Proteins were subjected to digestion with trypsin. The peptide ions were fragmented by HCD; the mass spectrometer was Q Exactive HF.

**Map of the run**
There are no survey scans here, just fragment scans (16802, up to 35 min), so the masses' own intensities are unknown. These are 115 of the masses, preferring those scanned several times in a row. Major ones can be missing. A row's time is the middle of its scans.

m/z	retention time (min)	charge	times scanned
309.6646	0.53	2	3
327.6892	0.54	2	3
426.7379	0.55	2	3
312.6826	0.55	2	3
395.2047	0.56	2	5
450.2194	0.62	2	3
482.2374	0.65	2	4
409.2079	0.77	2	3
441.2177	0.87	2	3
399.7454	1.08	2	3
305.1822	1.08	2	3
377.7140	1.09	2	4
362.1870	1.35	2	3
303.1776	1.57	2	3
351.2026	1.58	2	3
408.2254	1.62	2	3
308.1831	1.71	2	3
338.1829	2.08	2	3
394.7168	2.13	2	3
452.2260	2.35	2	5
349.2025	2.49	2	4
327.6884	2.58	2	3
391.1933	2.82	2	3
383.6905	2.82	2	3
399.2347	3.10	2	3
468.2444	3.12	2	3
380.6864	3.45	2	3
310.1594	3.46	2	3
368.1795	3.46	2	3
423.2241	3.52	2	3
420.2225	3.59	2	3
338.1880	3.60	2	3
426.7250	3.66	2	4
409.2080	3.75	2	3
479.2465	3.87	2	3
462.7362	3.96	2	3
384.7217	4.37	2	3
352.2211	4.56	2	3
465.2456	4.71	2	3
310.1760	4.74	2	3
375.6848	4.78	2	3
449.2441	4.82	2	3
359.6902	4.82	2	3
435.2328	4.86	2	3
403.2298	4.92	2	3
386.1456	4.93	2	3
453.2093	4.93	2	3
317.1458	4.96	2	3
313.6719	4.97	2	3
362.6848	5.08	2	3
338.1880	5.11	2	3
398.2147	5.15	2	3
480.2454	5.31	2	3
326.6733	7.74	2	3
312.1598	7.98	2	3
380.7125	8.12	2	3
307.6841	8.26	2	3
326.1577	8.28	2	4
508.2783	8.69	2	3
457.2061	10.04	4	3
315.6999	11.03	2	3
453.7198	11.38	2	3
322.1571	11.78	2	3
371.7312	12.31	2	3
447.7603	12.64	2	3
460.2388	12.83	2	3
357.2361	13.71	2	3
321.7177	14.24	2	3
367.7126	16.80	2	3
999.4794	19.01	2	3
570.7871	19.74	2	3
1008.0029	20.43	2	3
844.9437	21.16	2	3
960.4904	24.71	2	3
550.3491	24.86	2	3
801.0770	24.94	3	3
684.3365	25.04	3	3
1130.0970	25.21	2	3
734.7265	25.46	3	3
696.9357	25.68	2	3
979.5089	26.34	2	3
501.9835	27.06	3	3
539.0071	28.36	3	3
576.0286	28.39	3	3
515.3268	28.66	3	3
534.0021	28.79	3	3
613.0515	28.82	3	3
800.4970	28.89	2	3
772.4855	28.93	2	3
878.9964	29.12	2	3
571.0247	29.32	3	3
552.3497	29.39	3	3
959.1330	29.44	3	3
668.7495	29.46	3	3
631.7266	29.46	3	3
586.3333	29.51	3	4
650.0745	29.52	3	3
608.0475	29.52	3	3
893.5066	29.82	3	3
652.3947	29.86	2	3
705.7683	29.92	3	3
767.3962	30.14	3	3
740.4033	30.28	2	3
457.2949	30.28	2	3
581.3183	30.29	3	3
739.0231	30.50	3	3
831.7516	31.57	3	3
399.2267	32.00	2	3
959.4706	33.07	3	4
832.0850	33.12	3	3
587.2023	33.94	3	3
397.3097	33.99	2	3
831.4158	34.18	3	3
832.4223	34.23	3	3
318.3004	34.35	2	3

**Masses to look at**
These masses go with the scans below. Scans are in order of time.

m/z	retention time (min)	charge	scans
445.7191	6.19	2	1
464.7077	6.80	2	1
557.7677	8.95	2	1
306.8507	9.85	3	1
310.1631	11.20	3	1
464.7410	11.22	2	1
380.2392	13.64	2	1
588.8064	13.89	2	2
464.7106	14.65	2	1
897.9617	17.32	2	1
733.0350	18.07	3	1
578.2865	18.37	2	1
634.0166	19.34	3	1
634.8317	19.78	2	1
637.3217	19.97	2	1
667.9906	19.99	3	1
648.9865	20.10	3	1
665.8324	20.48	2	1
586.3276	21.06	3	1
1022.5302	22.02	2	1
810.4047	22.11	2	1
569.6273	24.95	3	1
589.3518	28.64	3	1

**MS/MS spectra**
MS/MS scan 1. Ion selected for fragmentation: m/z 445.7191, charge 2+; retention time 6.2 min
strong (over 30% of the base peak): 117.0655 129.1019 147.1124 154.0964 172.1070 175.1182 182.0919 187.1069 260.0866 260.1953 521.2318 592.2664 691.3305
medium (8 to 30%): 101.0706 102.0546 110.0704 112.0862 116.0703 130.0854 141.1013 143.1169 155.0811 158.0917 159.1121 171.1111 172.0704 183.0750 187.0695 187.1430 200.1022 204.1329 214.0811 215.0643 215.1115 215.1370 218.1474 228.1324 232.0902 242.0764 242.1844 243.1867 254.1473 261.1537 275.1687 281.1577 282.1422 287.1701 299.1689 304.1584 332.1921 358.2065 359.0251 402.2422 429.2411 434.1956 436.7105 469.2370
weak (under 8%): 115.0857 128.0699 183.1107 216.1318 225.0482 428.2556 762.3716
Annotation: a1 101.0706; imm(R-NH3) 112.0862; y1-NH3 158.0917; a2 172.1070; y1 175.1182; b2-H2O 182.0919; b2-NH3 183.0750; b2 200.1022; internal SGS-H2O 214.0811; internal SGS 232.0902; internal GSD-H2O 242.0764; internal GSD 260.0866; b3-H2O 281.1577; b3-NH3 282.1422; b3 299.1689; y4 434.1956; precursor-H2O(2+) 436.7105; y5 521.2318; y6 592.2664; y7 691.3305; y8 762.3716
Top hit: QAVASGSDR (prob. 0.99)

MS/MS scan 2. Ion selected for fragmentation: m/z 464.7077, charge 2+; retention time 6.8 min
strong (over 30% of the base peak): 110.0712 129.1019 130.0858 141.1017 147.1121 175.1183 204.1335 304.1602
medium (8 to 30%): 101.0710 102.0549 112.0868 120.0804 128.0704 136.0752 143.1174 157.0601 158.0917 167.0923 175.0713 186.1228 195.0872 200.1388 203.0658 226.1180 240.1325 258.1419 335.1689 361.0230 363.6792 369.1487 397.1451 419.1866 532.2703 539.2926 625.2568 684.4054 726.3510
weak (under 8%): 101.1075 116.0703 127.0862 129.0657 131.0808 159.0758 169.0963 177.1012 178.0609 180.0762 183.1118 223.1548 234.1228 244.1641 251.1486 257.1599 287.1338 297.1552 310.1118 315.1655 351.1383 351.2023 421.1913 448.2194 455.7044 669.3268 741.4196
Annotation: imm(E) 102.0549; imm(H) 110.0712; imm(R-NH3) 112.0868; y1-NH3 158.0917; a2 175.0713; y1 175.1183; b2 203.0658; y2-NH3 287.1338; y2 304.1602; internal DGH 310.1118; y5(2+) 335.1689; y6(2+) 363.6792; a4 369.1487; b4 397.1451; y3 419.1866; y7(2+) 421.1913; precursor-H2O(2+) 455.7044; y4 532.2703; b6 625.2568; y5 669.3268; y6 726.3510
Top hit: SDGHIDER (prob. 0.99)

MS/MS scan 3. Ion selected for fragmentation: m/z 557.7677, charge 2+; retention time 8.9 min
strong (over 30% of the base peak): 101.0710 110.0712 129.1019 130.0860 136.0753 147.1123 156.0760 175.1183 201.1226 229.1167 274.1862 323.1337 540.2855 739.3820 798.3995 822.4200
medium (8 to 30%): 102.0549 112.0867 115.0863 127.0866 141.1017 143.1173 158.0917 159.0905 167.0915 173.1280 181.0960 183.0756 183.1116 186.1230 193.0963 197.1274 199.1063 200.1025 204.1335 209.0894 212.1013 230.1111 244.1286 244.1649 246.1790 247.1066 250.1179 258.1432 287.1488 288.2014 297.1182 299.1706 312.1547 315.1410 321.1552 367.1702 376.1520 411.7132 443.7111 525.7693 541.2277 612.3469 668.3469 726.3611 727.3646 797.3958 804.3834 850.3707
Annotation: imm(Q) 101.0710; imm(E) 102.0549; imm(H) 110.0712; imm(R-NH3) 112.0867; y1-NH3 158.0917; y1 175.1183; a2 201.1226; b2 229.1167; y2 274.1862; b3-CH4SO 312.1547; b3 376.1520; y7-CH4SO(2+) 411.7132; y7(2+) 443.7111; precursor-CH4SO(2+) 525.7693; y4 540.2855; y5 668.3469; y6 739.3820; y7-CH4SO 822.4200
Top hit: DLM(+15.99)AQHEVR (prob. 0.99)

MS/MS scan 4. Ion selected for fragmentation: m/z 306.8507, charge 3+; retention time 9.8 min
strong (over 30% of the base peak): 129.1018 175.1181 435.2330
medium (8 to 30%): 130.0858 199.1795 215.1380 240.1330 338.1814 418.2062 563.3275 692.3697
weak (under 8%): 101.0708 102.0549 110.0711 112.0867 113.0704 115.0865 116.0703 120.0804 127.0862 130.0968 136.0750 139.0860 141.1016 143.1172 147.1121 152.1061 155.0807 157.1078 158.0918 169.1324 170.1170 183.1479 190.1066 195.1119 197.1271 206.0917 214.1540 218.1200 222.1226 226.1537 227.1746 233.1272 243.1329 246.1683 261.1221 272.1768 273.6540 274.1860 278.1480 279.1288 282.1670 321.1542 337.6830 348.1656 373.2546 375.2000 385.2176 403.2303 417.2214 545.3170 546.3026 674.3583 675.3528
Annotation: imm(E) 102.0549; imm(R-NH3) 112.0867; imm(Y) 136.0750; y1-H2O 157.1078; y1-NH3 158.0918; y1 175.1181; a2 199.1795; internal LE-CO 215.1380; y3(2+) 218.1200; internal KP 226.1537; b2 227.1746; internal PY-CO 233.1272; internal LE 243.1329; internal PY 261.1221; y4-NH3(2+) 273.6540; y4(2+) 282.1670; y2-NH3 321.1542; y5-H2O(2+) 337.6830; y2 338.1814; y6(2+) 403.2303; y3-H2O 417.2214; y3-NH3 418.2062; y3 435.2330; y4-H2O 545.3170; y4-NH3 546.3026; y4 563.3275; y5-H2O 674.3583; y5 692.3697
Top hit: ILEKPYR (prob. 0.99)

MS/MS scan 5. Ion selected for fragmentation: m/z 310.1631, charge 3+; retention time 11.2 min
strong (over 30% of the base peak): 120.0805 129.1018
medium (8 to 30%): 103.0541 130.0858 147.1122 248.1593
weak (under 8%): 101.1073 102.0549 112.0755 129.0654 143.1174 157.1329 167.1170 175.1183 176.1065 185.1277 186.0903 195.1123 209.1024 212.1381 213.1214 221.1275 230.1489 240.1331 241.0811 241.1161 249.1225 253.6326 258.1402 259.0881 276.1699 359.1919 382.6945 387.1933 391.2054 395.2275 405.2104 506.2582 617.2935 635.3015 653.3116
Annotation: imm(K) 101.1073; imm(E) 102.0549; imm(F) 120.0805; y1-H2O 129.1018; y1-NH3 130.0858; y1 147.1122; internal FT-CO 221.1275; y2-H2O 230.1489; y2 248.1593; internal FT 249.1225; y4-H2O(2+) 253.6326; b2 276.1699; y6-NH3(2+) 382.6945; y6(2+) 391.2054; y3 395.2275; b3 405.2104; y4-H2O 506.2582; y5-H2O 635.3015; y5 653.3116
Top hit: FKEEFTK (prob. 0.99)

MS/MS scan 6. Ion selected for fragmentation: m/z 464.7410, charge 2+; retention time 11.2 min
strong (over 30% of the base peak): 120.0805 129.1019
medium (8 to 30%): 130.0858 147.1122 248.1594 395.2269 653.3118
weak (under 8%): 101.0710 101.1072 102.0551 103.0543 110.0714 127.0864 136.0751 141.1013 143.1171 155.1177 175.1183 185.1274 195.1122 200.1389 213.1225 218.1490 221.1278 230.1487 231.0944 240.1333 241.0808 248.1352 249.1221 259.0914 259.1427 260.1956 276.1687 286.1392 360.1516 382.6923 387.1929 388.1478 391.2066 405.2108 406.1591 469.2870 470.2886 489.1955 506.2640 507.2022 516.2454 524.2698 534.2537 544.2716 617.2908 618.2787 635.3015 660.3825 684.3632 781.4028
The same neutral mass as scan 5, at another charge and at about the same time. Shared peaks include that scan's b2, b3, y1, y2, y3, y5 and y6(2+).
Annotation: imm(K) 101.1072; imm(E) 102.0551; imm(F) 120.0805; y1-H2O 129.1019; y1-NH3 130.0858; y1 147.1122; internal FT-CO 221.1278; y2-H2O 230.1487; internal EE-CO 231.0944; internal EE-H2O 241.0808; y2 248.1594; internal FT 249.1221; internal EE 259.0914; b2-NH3 259.1427; b2 276.1687; y6-NH3(2+) 382.6923; internal EEF-H2O 388.1478; y6(2+) 391.2066; y3 395.2269; b3 405.2108; internal EEF 406.1591; y4-H2O 506.2640; b4-H2O 516.2454; y4 524.2698; b4 534.2537; y5-H2O 635.3015; y5 653.3118; y6 781.4028
Top hit: FKEEFTK (prob. 0.99)

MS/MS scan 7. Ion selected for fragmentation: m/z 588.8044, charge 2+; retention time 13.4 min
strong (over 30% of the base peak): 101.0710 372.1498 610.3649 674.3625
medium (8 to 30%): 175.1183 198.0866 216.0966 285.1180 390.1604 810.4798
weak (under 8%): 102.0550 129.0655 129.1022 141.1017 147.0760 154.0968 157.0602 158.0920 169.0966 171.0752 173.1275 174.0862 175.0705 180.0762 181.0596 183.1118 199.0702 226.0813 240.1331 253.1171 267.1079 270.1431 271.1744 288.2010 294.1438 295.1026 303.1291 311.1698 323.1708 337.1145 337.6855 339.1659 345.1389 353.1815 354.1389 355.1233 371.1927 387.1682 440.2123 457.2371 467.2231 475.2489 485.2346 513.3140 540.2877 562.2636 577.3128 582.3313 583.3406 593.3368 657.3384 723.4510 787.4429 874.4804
Annotation: imm(Q) 101.0710; a2 147.0760; b2-H2O 157.0602; y1-NH3 158.0920; b2 175.0705; y1 175.1183; internal PAA 240.1331; y2-NH3 271.1744; b3-H2O 285.1180; y2 288.2010; b3 303.1291; y6(2+) 337.6855; b4-H2O 372.1498; internal PAAM(+15.99) 387.1682; b4 390.1604; b5-H2O 485.2346; y5-CH4SO 513.3140; y5 577.3128; y6-CH4SO 610.3649; y6-NH3 657.3384; y6 674.3625; y7-CH4SO 723.4510; y7 787.4429; y8-CH4SO 810.4798; y8 874.4804
Top hit: SSQSIPAAM(+15.99)LR (prob. 0.99)

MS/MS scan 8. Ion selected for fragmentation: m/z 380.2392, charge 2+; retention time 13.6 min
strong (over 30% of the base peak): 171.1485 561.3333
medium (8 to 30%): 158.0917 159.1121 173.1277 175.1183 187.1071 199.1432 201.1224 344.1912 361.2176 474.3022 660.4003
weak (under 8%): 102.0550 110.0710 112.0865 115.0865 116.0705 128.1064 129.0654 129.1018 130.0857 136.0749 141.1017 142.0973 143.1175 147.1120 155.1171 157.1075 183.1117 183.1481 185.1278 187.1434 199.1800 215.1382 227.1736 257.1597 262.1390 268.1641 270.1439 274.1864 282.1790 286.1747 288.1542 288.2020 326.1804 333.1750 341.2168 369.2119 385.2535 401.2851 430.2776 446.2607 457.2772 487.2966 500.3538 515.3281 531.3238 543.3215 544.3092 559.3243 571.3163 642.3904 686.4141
Annotation: imm(R-NH3) 112.0865; y1-H2O 157.1075; y1-NH3 158.0917; internal VS-CO 159.1121; a2 171.1485; internal SL-CO 173.1277; y1 175.1183; internal SL-H2O 183.1117; internal VS 187.1071; b2 199.1432; internal SL 201.1224; y2-NH3 257.1597; b3-H2O 268.1641; internal SLS-H2O 270.1439; y2 274.1864; b3 286.1747; internal SLS 288.1542; y3-NH3 344.1912; y3 361.2176; y4-NH3 457.2772; y4 474.3022; y5-H2O 543.3215; y5-NH3 544.3092; y5 561.3333; y6-H2O 642.3904; y6 660.4003
Top hit: VVSLSVR (prob. 0.99)

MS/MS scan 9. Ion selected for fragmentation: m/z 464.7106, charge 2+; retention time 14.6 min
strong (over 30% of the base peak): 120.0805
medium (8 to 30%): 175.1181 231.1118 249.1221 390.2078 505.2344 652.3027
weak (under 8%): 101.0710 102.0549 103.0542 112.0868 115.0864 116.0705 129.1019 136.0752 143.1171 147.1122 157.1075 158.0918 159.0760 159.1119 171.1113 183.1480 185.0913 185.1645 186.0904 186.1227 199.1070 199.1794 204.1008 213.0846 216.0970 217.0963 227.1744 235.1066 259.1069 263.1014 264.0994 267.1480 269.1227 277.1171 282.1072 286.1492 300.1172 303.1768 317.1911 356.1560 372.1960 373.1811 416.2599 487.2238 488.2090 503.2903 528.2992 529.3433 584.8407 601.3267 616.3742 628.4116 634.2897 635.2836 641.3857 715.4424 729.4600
Annotation: imm(Q) 101.0710; a1 102.0549; imm(R-NH3) 112.0868; imm(F) 120.0805; y1-H2O 157.1075; y1-NH3 158.0918; y1 175.1181; internal SQ 216.0970; internal FD-CO 235.1066; a2 249.1221; b2-H2O 259.1069; internal FD 263.1014; b2 277.1171; y2-NH3 286.1492; y2 303.1768; y3-H2O 372.1960; y3-NH3 373.1811; y3 390.2078; y4-H2O 487.2238; y4-NH3 488.2090; y4 505.2344; y5-H2O 634.2897; y5 652.3027
Top hit: EFFDSQR (prob. 0.95)

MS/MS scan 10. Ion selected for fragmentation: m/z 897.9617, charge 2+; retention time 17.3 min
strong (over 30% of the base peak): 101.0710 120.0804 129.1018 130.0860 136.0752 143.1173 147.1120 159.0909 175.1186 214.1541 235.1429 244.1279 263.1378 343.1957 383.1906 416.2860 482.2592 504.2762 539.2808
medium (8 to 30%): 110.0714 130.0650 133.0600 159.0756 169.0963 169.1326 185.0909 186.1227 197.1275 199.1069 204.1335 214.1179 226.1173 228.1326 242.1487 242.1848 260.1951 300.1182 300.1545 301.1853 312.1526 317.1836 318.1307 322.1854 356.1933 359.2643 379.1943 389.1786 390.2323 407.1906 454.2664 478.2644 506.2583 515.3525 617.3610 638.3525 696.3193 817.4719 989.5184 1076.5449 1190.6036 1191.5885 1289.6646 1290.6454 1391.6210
Annotation: -
Top hit: no peptide assigned

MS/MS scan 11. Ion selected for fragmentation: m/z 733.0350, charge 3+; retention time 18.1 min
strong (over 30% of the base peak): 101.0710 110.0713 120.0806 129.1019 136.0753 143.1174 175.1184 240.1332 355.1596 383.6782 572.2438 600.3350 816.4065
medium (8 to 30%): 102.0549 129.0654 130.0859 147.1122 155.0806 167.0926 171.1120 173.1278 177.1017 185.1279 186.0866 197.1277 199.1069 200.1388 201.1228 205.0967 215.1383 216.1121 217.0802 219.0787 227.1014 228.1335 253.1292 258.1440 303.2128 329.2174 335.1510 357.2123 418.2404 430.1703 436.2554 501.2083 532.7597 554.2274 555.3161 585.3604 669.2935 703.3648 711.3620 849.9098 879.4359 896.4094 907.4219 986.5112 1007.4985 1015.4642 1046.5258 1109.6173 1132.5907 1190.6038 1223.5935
Annotation: imm(Q) 101.0710; a1 102.0549; imm(H) 110.0713; imm(F) 120.0806; y1-H2O 129.1019; y1-NH3 130.0859; imm(Y) 136.0753; internal GI-CO 143.1174; y1 147.1122; internal GI 171.1120; internal IS-CO 173.1278; internal GF-CO 177.1017; internal QG 186.0866; internal EP-CO 199.1069; internal QV-CO 200.1388; internal IS 201.1228; internal GF 205.0967; internal SE 217.0802; internal EP 227.1014; internal QV 228.1335; internal AAP 240.1332; internal GIS 258.1440; b6(2+) 335.1510; internal PEQ 355.1596; y3-NH3 357.2123; b7(2+) 383.6782; b3 430.1703; internal PPLQ 436.2554; b4 501.2083; b10(2+) 532.7597; b5 572.2438; y5 600.3350; b6 669.2935; y6-H2O 711.3620; y7 816.4065; b8 879.4359; y9 986.5112; b9 1007.4985; y11 1190.6038
Top hit: EYHAAPPLQGFGISEPEQVK (prob. 0.99)

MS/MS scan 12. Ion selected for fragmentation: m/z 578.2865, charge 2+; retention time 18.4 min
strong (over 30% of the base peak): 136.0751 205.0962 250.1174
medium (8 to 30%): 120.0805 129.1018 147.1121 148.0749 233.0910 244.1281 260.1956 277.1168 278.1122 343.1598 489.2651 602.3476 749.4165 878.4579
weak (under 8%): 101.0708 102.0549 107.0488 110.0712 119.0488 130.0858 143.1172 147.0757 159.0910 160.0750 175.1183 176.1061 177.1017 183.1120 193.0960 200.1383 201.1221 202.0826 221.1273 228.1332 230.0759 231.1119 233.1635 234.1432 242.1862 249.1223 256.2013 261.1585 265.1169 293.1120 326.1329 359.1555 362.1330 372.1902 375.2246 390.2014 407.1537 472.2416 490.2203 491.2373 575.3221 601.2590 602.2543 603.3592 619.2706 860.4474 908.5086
Annotation: imm(E) 102.0549; imm(F) 120.0805; y1-H2O 129.1018; y1-NH3 130.0858; imm(Y) 136.0751; y1 147.1121; internal IN-CO 200.1383; internal ND-CO 202.0826; internal IN 228.1332; internal ND 230.0759; internal FI-CO 233.1635; y2-H2O 242.1862; internal EF-CO 249.1223; a2 250.1174; y2 260.1956; internal FI 261.1585; internal YE-CO 265.1169; internal EF 277.1168; b2 278.1122; internal YE 293.1120; internal IND 343.1598; internal EFI-H2O 372.1902; y3 375.2246; internal EFI 390.2014; b3 407.1537; y4-NH3 472.2416; y4 489.2651; y5 602.3476; y6 749.4165; y7-H2O 860.4474; y7 878.4579
Top hit: (+57.02)-GYEFINDIK (prob. 0.70)

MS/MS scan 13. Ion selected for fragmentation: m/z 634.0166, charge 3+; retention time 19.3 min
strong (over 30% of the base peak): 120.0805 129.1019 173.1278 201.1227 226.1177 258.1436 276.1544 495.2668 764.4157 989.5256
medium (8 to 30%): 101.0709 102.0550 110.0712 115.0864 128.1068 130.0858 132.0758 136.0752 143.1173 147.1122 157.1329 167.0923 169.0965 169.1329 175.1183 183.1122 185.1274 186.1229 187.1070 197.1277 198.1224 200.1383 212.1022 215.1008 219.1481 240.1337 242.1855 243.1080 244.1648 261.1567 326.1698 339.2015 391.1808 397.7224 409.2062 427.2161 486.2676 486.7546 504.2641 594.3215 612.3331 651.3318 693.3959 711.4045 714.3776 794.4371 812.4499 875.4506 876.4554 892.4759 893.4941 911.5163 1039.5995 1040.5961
Annotation: imm(Q) 101.0709; imm(E) 102.0550; imm(F) 120.0805; y1-H2O 129.1019; y1-NH3 130.0858; y1 147.1122; internal PV-CO 169.1329; a2 173.1278; b2-H2O 183.1122; internal GK 186.1229; internal PV 197.1277; internal PQ-CO 198.1224; b2 201.1227; internal PQ 226.1177; b3-H2O 240.1337; b3 258.1436; internal IF 261.1567; y2 276.1544; y5(2+) 326.1698; internal PQI 339.2015; y3 391.1808; b8-H2O(2+) 397.7224; internal PVET 427.2161; internal PQIF 486.2676; y8-NH3(2+) 486.7546; y8(2+) 495.2668; y4 504.2641; y5 651.3318; b7-H2O 693.3959; b7 711.4045; internal PQIFLD 714.3776; y6 764.4157; b8-H2O 794.4371; b8 812.4499; y7-NH3 875.4506; y7 892.4759; b9 911.5163; y8 989.5256
Top hit: TVGKPVETVPQIFLDEK (prob. 0.95)

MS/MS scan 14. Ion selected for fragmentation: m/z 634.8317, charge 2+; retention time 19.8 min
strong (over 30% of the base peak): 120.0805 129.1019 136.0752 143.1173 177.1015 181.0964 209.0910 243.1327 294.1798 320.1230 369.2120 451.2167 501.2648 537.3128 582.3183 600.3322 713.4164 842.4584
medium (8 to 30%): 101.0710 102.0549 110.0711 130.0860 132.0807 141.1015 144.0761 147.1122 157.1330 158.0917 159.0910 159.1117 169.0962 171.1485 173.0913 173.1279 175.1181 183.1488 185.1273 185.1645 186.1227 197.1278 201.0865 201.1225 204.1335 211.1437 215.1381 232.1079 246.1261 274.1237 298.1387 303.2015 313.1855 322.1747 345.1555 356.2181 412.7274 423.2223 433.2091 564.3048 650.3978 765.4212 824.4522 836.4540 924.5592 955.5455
Annotation: imm(F) 120.0805; y1-NH3 158.0917; y1 175.1181; a1 177.1015; b2 320.1230; b3 433.2091; y5 537.3128; y6 650.3978; y7 765.4212; y8 836.4540
Top hit: (+57.02)-FDLADIPPAPR (prob. 0.60); else FD(+57.02)LADIPPAPR (prob. 0.10)

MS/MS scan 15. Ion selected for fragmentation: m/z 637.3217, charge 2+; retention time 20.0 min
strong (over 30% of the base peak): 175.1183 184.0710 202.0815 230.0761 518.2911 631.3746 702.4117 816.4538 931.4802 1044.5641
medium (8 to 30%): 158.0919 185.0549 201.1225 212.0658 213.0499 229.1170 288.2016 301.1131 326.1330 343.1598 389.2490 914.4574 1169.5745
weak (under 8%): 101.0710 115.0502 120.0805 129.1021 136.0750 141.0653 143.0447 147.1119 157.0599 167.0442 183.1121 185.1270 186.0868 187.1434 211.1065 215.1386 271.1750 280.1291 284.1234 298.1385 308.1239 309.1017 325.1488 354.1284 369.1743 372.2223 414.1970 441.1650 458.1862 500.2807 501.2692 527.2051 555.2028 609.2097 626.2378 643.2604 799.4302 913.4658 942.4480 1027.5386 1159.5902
Annotation: y1-NH3 158.0919; y1 175.1183; internal AL 185.1270; internal NA 186.0868; internal TL-CO 187.1434; internal DL-CO 201.1225; a2 202.0815; b2-H2O 212.0658; b2-NH3 213.0499; internal TL 215.1386; internal DL 229.1170; b2 230.0761; y2-NH3 271.1750; y2 288.2016; internal DNA 301.1131; b3-H2O 325.1488; b3-NH3 326.1330; b3 343.1598; y3-NH3 372.2223; y3 389.2490; internal LDNA 414.1970; b4 458.1862; y4-H2O 500.2807; y4-NH3 501.2692; y4 518.2911; b5-NH3 555.2028; b6-NH3 626.2378; y5 631.3746; b6 643.2604; y6 702.4117; y7-NH3 799.4302; y7 816.4538; y8-H2O 913.4658; y8-NH3 914.4574; y8 931.4802; y9-NH3 1027.5386; y9 1044.5641; y10 1159.5902
Top hit: NDLDNALETLR (prob. 0.99)

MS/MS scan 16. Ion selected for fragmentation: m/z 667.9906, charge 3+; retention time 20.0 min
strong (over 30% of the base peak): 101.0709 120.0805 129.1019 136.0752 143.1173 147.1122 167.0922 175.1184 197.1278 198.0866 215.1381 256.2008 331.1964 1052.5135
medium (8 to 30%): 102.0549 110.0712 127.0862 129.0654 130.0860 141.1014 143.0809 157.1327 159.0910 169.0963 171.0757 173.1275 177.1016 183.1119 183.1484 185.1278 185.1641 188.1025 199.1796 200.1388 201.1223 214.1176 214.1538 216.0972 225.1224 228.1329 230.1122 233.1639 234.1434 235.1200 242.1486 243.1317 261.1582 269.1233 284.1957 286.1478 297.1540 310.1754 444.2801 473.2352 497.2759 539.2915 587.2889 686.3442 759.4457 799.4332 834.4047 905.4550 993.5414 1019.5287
Annotation: imm(Q) 101.0709; a1 102.0549; imm(H) 110.0712; imm(F) 120.0805; y1-H2O 129.1019; y1-NH3 130.0860; imm(Y) 136.0752; y1 147.1122; a2 215.1381; b2-H2O 225.1224; b2 243.1317; y2 310.1754; y3 473.2352; y4 587.2889; y5 686.3442; y6 799.4332
Top hit: EIVDYH(+57.02)NFQLVNYYK (prob. 0.60)

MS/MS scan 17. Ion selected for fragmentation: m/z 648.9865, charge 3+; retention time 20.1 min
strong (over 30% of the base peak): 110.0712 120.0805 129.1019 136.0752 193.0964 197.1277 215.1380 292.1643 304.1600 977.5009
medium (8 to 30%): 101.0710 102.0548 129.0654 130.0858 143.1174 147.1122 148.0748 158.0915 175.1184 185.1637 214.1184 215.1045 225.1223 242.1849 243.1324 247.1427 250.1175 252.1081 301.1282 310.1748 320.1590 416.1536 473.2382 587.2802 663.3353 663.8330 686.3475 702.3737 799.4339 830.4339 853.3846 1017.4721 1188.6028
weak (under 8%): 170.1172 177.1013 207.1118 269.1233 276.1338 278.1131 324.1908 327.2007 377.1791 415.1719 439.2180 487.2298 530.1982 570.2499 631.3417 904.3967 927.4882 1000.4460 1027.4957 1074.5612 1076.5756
Annotation: imm(Q) 101.0710; a1 102.0548; imm(H) 110.0712; imm(F) 120.0805; y1-H2O 129.1019; y1-NH3 130.0858; imm(Y) 136.0752; y1 147.1122; a2 215.1380; b2-H2O 225.1223; b2 243.1324; y2-H2O 292.1643; y2 310.1748; b3-H2O 324.1908; internal LVN 327.2007; internal VNY 377.1791; internal YHN 415.1719; internal DYH 416.1536; b4-H2O 439.2180; y3 473.2382; internal DYHN 530.1982; y4-NH3 570.2499; y4 587.2802; y10(2+) 663.3353; y10(2+) isotope 663.8330; y5 686.3475; y6 799.4339; b7-H2O 853.3846; y7 927.4882; b8-H2O 1000.4460; y8 1074.5612; y9 1188.6028
Top hit: EIVDYHNFQLVNYYK (prob. 0.99)

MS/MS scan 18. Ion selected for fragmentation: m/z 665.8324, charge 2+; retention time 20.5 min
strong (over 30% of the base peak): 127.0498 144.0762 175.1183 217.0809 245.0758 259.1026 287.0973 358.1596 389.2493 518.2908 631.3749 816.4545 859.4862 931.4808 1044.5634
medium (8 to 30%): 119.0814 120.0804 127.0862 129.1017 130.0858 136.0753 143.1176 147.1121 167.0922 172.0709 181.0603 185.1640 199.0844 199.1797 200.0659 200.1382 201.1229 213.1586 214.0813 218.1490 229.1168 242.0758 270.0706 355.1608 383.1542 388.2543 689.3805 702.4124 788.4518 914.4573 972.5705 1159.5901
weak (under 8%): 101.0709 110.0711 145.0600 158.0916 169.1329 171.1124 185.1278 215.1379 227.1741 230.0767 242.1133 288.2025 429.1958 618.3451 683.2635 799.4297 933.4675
Against scan 15, the neutral mass is about 57.02 Da heavier. The peaks in common include scan 15's y3, y4, y5, y6, y7, y8, y9 and y10. Shifted by that mass: that scan's b2 to 287.0973.
Annotation: a1 144.0762; y1-NH3 158.0916; b1 172.0709; y1 175.1183; internal AL 185.1278; internal DL-CO 201.1229; internal TL 215.1379; internal DL 229.1168; internal DN 230.0767; a2 259.1026; b2-NH3 270.0706; b2 287.0973; y2 288.2025; b3-NH3 383.1542; y3 389.2493; y4 518.2908; y5 631.3749; b6-NH3 683.2635; y6 702.4124; y7-NH3 799.4297; y7 816.4545; y8-NH3 914.4573; y8 931.4808; y9 1044.5634; y10 1159.5901
Top hit: (+57.02)-NDLDNALETLR (prob. 0.80)

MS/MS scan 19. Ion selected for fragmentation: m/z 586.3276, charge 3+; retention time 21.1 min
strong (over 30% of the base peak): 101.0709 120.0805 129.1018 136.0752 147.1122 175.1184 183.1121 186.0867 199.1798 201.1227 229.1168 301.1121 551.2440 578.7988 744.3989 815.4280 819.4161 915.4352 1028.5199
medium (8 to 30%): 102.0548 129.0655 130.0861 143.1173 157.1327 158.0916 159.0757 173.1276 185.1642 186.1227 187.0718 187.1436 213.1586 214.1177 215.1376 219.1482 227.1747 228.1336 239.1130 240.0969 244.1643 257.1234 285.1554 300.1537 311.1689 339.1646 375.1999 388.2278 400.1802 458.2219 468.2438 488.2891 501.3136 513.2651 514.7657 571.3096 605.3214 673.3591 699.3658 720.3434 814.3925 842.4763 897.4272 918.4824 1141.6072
Annotation: imm(Q) 101.0709; imm(F) 120.0805; y1-NH3 158.0916; y1 175.1184; internal AAA 214.1177; a2 219.1482; internal DLA 300.1537; b3 375.1999; y4 388.2278; b4 488.2891; y5 501.3136; y11-NH3(2+) 513.2651; y7 673.3591; y8 744.3989; y9 815.4280
Top hit: FVQLVQQVAAGDLAAAR (prob. 0.99)

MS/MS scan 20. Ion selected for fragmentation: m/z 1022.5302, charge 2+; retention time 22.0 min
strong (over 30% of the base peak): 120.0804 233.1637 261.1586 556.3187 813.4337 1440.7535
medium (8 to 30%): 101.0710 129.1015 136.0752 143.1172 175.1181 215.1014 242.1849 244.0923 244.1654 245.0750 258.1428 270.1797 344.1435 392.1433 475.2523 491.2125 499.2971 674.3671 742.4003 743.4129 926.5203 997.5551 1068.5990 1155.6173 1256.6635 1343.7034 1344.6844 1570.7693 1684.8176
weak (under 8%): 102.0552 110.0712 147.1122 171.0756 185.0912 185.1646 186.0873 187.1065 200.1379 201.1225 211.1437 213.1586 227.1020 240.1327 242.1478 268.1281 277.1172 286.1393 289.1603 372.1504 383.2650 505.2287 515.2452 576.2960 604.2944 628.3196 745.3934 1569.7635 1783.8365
Annotation: imm(E) 102.0552; imm(F) 120.0804; y1 175.1181; internal PS 185.0912; internal IV-CO 185.1646; internal VD-CO 187.1065; internal PI 211.1437; internal IV 213.1586; internal VD 215.1014; internal EP 227.1020; a2 233.1637; internal DE 245.0750; b2 261.1586; internal PST-H2O 268.1281; internal PST 286.1393; y2 289.1603; internal VDE 344.1435; b4 475.2523; y4 499.2971; internal PSTSAA 515.2452; y5 556.3187; b5 604.2944; y6 742.4003; y7 813.4337; y8 926.5203; y9 997.5551; y10 1068.5990; y11 1155.6173; y12 1256.6635; y13 1343.7034; y14 1440.7535; y16 1684.8176
Top hit: FIVDEPSTSAAIAWGPINR (prob. 0.99)

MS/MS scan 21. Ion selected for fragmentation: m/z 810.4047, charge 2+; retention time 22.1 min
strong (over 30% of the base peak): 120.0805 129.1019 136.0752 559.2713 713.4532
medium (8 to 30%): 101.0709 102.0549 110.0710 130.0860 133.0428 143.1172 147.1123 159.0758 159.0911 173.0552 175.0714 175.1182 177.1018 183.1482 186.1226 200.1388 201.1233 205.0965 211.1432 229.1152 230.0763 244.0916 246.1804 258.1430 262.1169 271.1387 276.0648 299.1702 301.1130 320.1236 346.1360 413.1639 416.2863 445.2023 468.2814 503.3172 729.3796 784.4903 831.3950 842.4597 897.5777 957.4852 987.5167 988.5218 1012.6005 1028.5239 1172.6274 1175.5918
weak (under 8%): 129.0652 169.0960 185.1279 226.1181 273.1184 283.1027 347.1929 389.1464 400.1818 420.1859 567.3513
Annotation: imm(F) 120.0805; y1-H2O 129.1019; y1-NH3 130.0860; imm(C(cam)) 133.0428; y1 147.1123; a2 177.1018; b2 205.0965; internal GDG 230.0763; internal DGA 244.0916; y2 246.1804; internal LSG 258.1430; internal GDGA 301.1130; b3 320.1236; internal C(+57.02)DL 389.1464; y4 416.2863; internal PLSGL 468.2814; y5 503.3172; internal PLSGLV 567.3513; y7 713.4532; y8 784.4903; y9 897.5777; y10 1012.6005; y11 1172.6274
Top hit: FGDGAC(+57.02)DLAPLSGLVK (prob. 0.99)

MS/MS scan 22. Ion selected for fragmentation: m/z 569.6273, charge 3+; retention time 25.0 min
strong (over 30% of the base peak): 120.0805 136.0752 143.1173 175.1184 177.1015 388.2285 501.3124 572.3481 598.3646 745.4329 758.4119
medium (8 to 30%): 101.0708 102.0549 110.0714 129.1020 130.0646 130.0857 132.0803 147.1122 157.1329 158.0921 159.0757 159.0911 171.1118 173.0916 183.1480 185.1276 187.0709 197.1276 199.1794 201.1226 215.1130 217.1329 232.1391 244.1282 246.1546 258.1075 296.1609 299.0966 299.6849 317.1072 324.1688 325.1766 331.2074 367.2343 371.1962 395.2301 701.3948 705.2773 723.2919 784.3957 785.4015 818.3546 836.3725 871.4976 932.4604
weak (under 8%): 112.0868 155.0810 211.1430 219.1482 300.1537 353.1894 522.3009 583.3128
Annotation: imm(E) 102.0549; imm(R-NH3) 112.0868; imm(Y) 136.0752; internal LG-CO 143.1173; internal TA-H2O 155.0810; internal AL-CO 157.1329; y1-NH3 158.0921; internal GE-CO 159.0757; internal LG 171.1118; internal TA 173.0916; y1 175.1184; internal AL 185.1276; internal GE 187.0709; y2-NH3 215.1130; y2 232.1391; internal TAA 244.1282; internal GEA 258.1075; b4-H2O 299.0966; internal LGE 300.1537; b4 317.1072; y3 331.2074; y8-NH3(2+) 371.1962; y4 388.2285; y5 501.3124; y6 572.3481; y7 701.3948; b8-H2O 705.2773; b8 723.2919; y8 758.4119; b9 836.3725; y9 871.4976
Top hit: GGSDYTAALLGEALGVGR (prob. 0.99)

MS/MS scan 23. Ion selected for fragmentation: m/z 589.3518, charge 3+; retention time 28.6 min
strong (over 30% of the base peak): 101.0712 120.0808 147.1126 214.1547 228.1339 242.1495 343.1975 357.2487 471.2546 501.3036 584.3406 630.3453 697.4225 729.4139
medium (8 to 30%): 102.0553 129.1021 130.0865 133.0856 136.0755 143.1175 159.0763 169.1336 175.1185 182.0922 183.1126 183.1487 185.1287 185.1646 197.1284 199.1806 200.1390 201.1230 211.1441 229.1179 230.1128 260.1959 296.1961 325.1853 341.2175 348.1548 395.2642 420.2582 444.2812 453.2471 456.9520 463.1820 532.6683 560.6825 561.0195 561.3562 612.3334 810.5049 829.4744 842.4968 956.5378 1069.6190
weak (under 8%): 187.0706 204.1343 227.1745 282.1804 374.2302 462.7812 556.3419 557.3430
Annotation: a1 101.0712; imm(E) 102.0553; y1-H2O 129.1021; y1-NH3 130.0865; y1 147.1126; internal EG-CO 159.0763; internal PI-CO 183.1487; internal EG 187.0706; internal LI-CO 199.1806; internal LN-CO 200.1390; internal VE-CO 201.1230; internal PI 211.1441; a2 214.1547; internal LI 227.1745; internal LN 228.1339; internal VE 229.1179; internal TQ 230.1128; b2 242.1495; y2 260.1959; b3-H2O 325.1853; internal ILN 341.2175; b3 343.1975; y3 357.2487; y4 444.2812; b4-H2O 453.2471; b4 471.2546; y5 501.3036; a5 556.3419; b5 584.3406; y6-H2O 612.3334; y6 630.3453; b6 697.4225; y7 729.4139; b7 810.5049; y8 842.4968; y9 956.5378; y10 1069.6190
Top hit: (+57.02)-AITQLILNLVEGSPIK (prob. 0.75)

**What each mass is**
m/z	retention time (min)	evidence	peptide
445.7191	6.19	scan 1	QAVASGSDR
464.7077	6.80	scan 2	SDGHIDER
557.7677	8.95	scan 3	DLM(+15.99)AQHEVR
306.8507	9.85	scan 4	ILEKPYR
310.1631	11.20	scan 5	FKEEFTK
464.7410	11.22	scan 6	FKEEFTK
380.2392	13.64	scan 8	VVSLSVR
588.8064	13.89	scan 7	SSQSIPAAM(+15.99)LR
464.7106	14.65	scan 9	EFFDSQR
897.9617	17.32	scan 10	unknown
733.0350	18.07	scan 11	EYHAAPPLQGFGISEPEQVK
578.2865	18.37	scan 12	(+57.02)-GYEFINDIK (uncertain)
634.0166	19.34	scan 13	TVGKPVETVPQIFLDEK
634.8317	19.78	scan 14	(+57.02)-FDLADIPPAPR (uncertain)
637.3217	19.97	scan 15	NDLDNALETLR
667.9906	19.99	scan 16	EIVDYH(+57.02)NFQLVNYYK (uncertain)
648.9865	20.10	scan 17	EIVDYHNFQLVNYYK
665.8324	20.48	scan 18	(+57.02)-NDLDNALETLR (uncertain)
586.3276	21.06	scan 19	FVQLVQQVAAGDLAAAR
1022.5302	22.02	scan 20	FIVDEPSTSAAIAWGPINR
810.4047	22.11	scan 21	FGDGAC(+57.02)DLAPLSGLVK
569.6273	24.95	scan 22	GGSDYTAALLGEALGVGR
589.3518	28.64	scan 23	(+57.02)-AITQLILNLVEGSPIK (uncertain)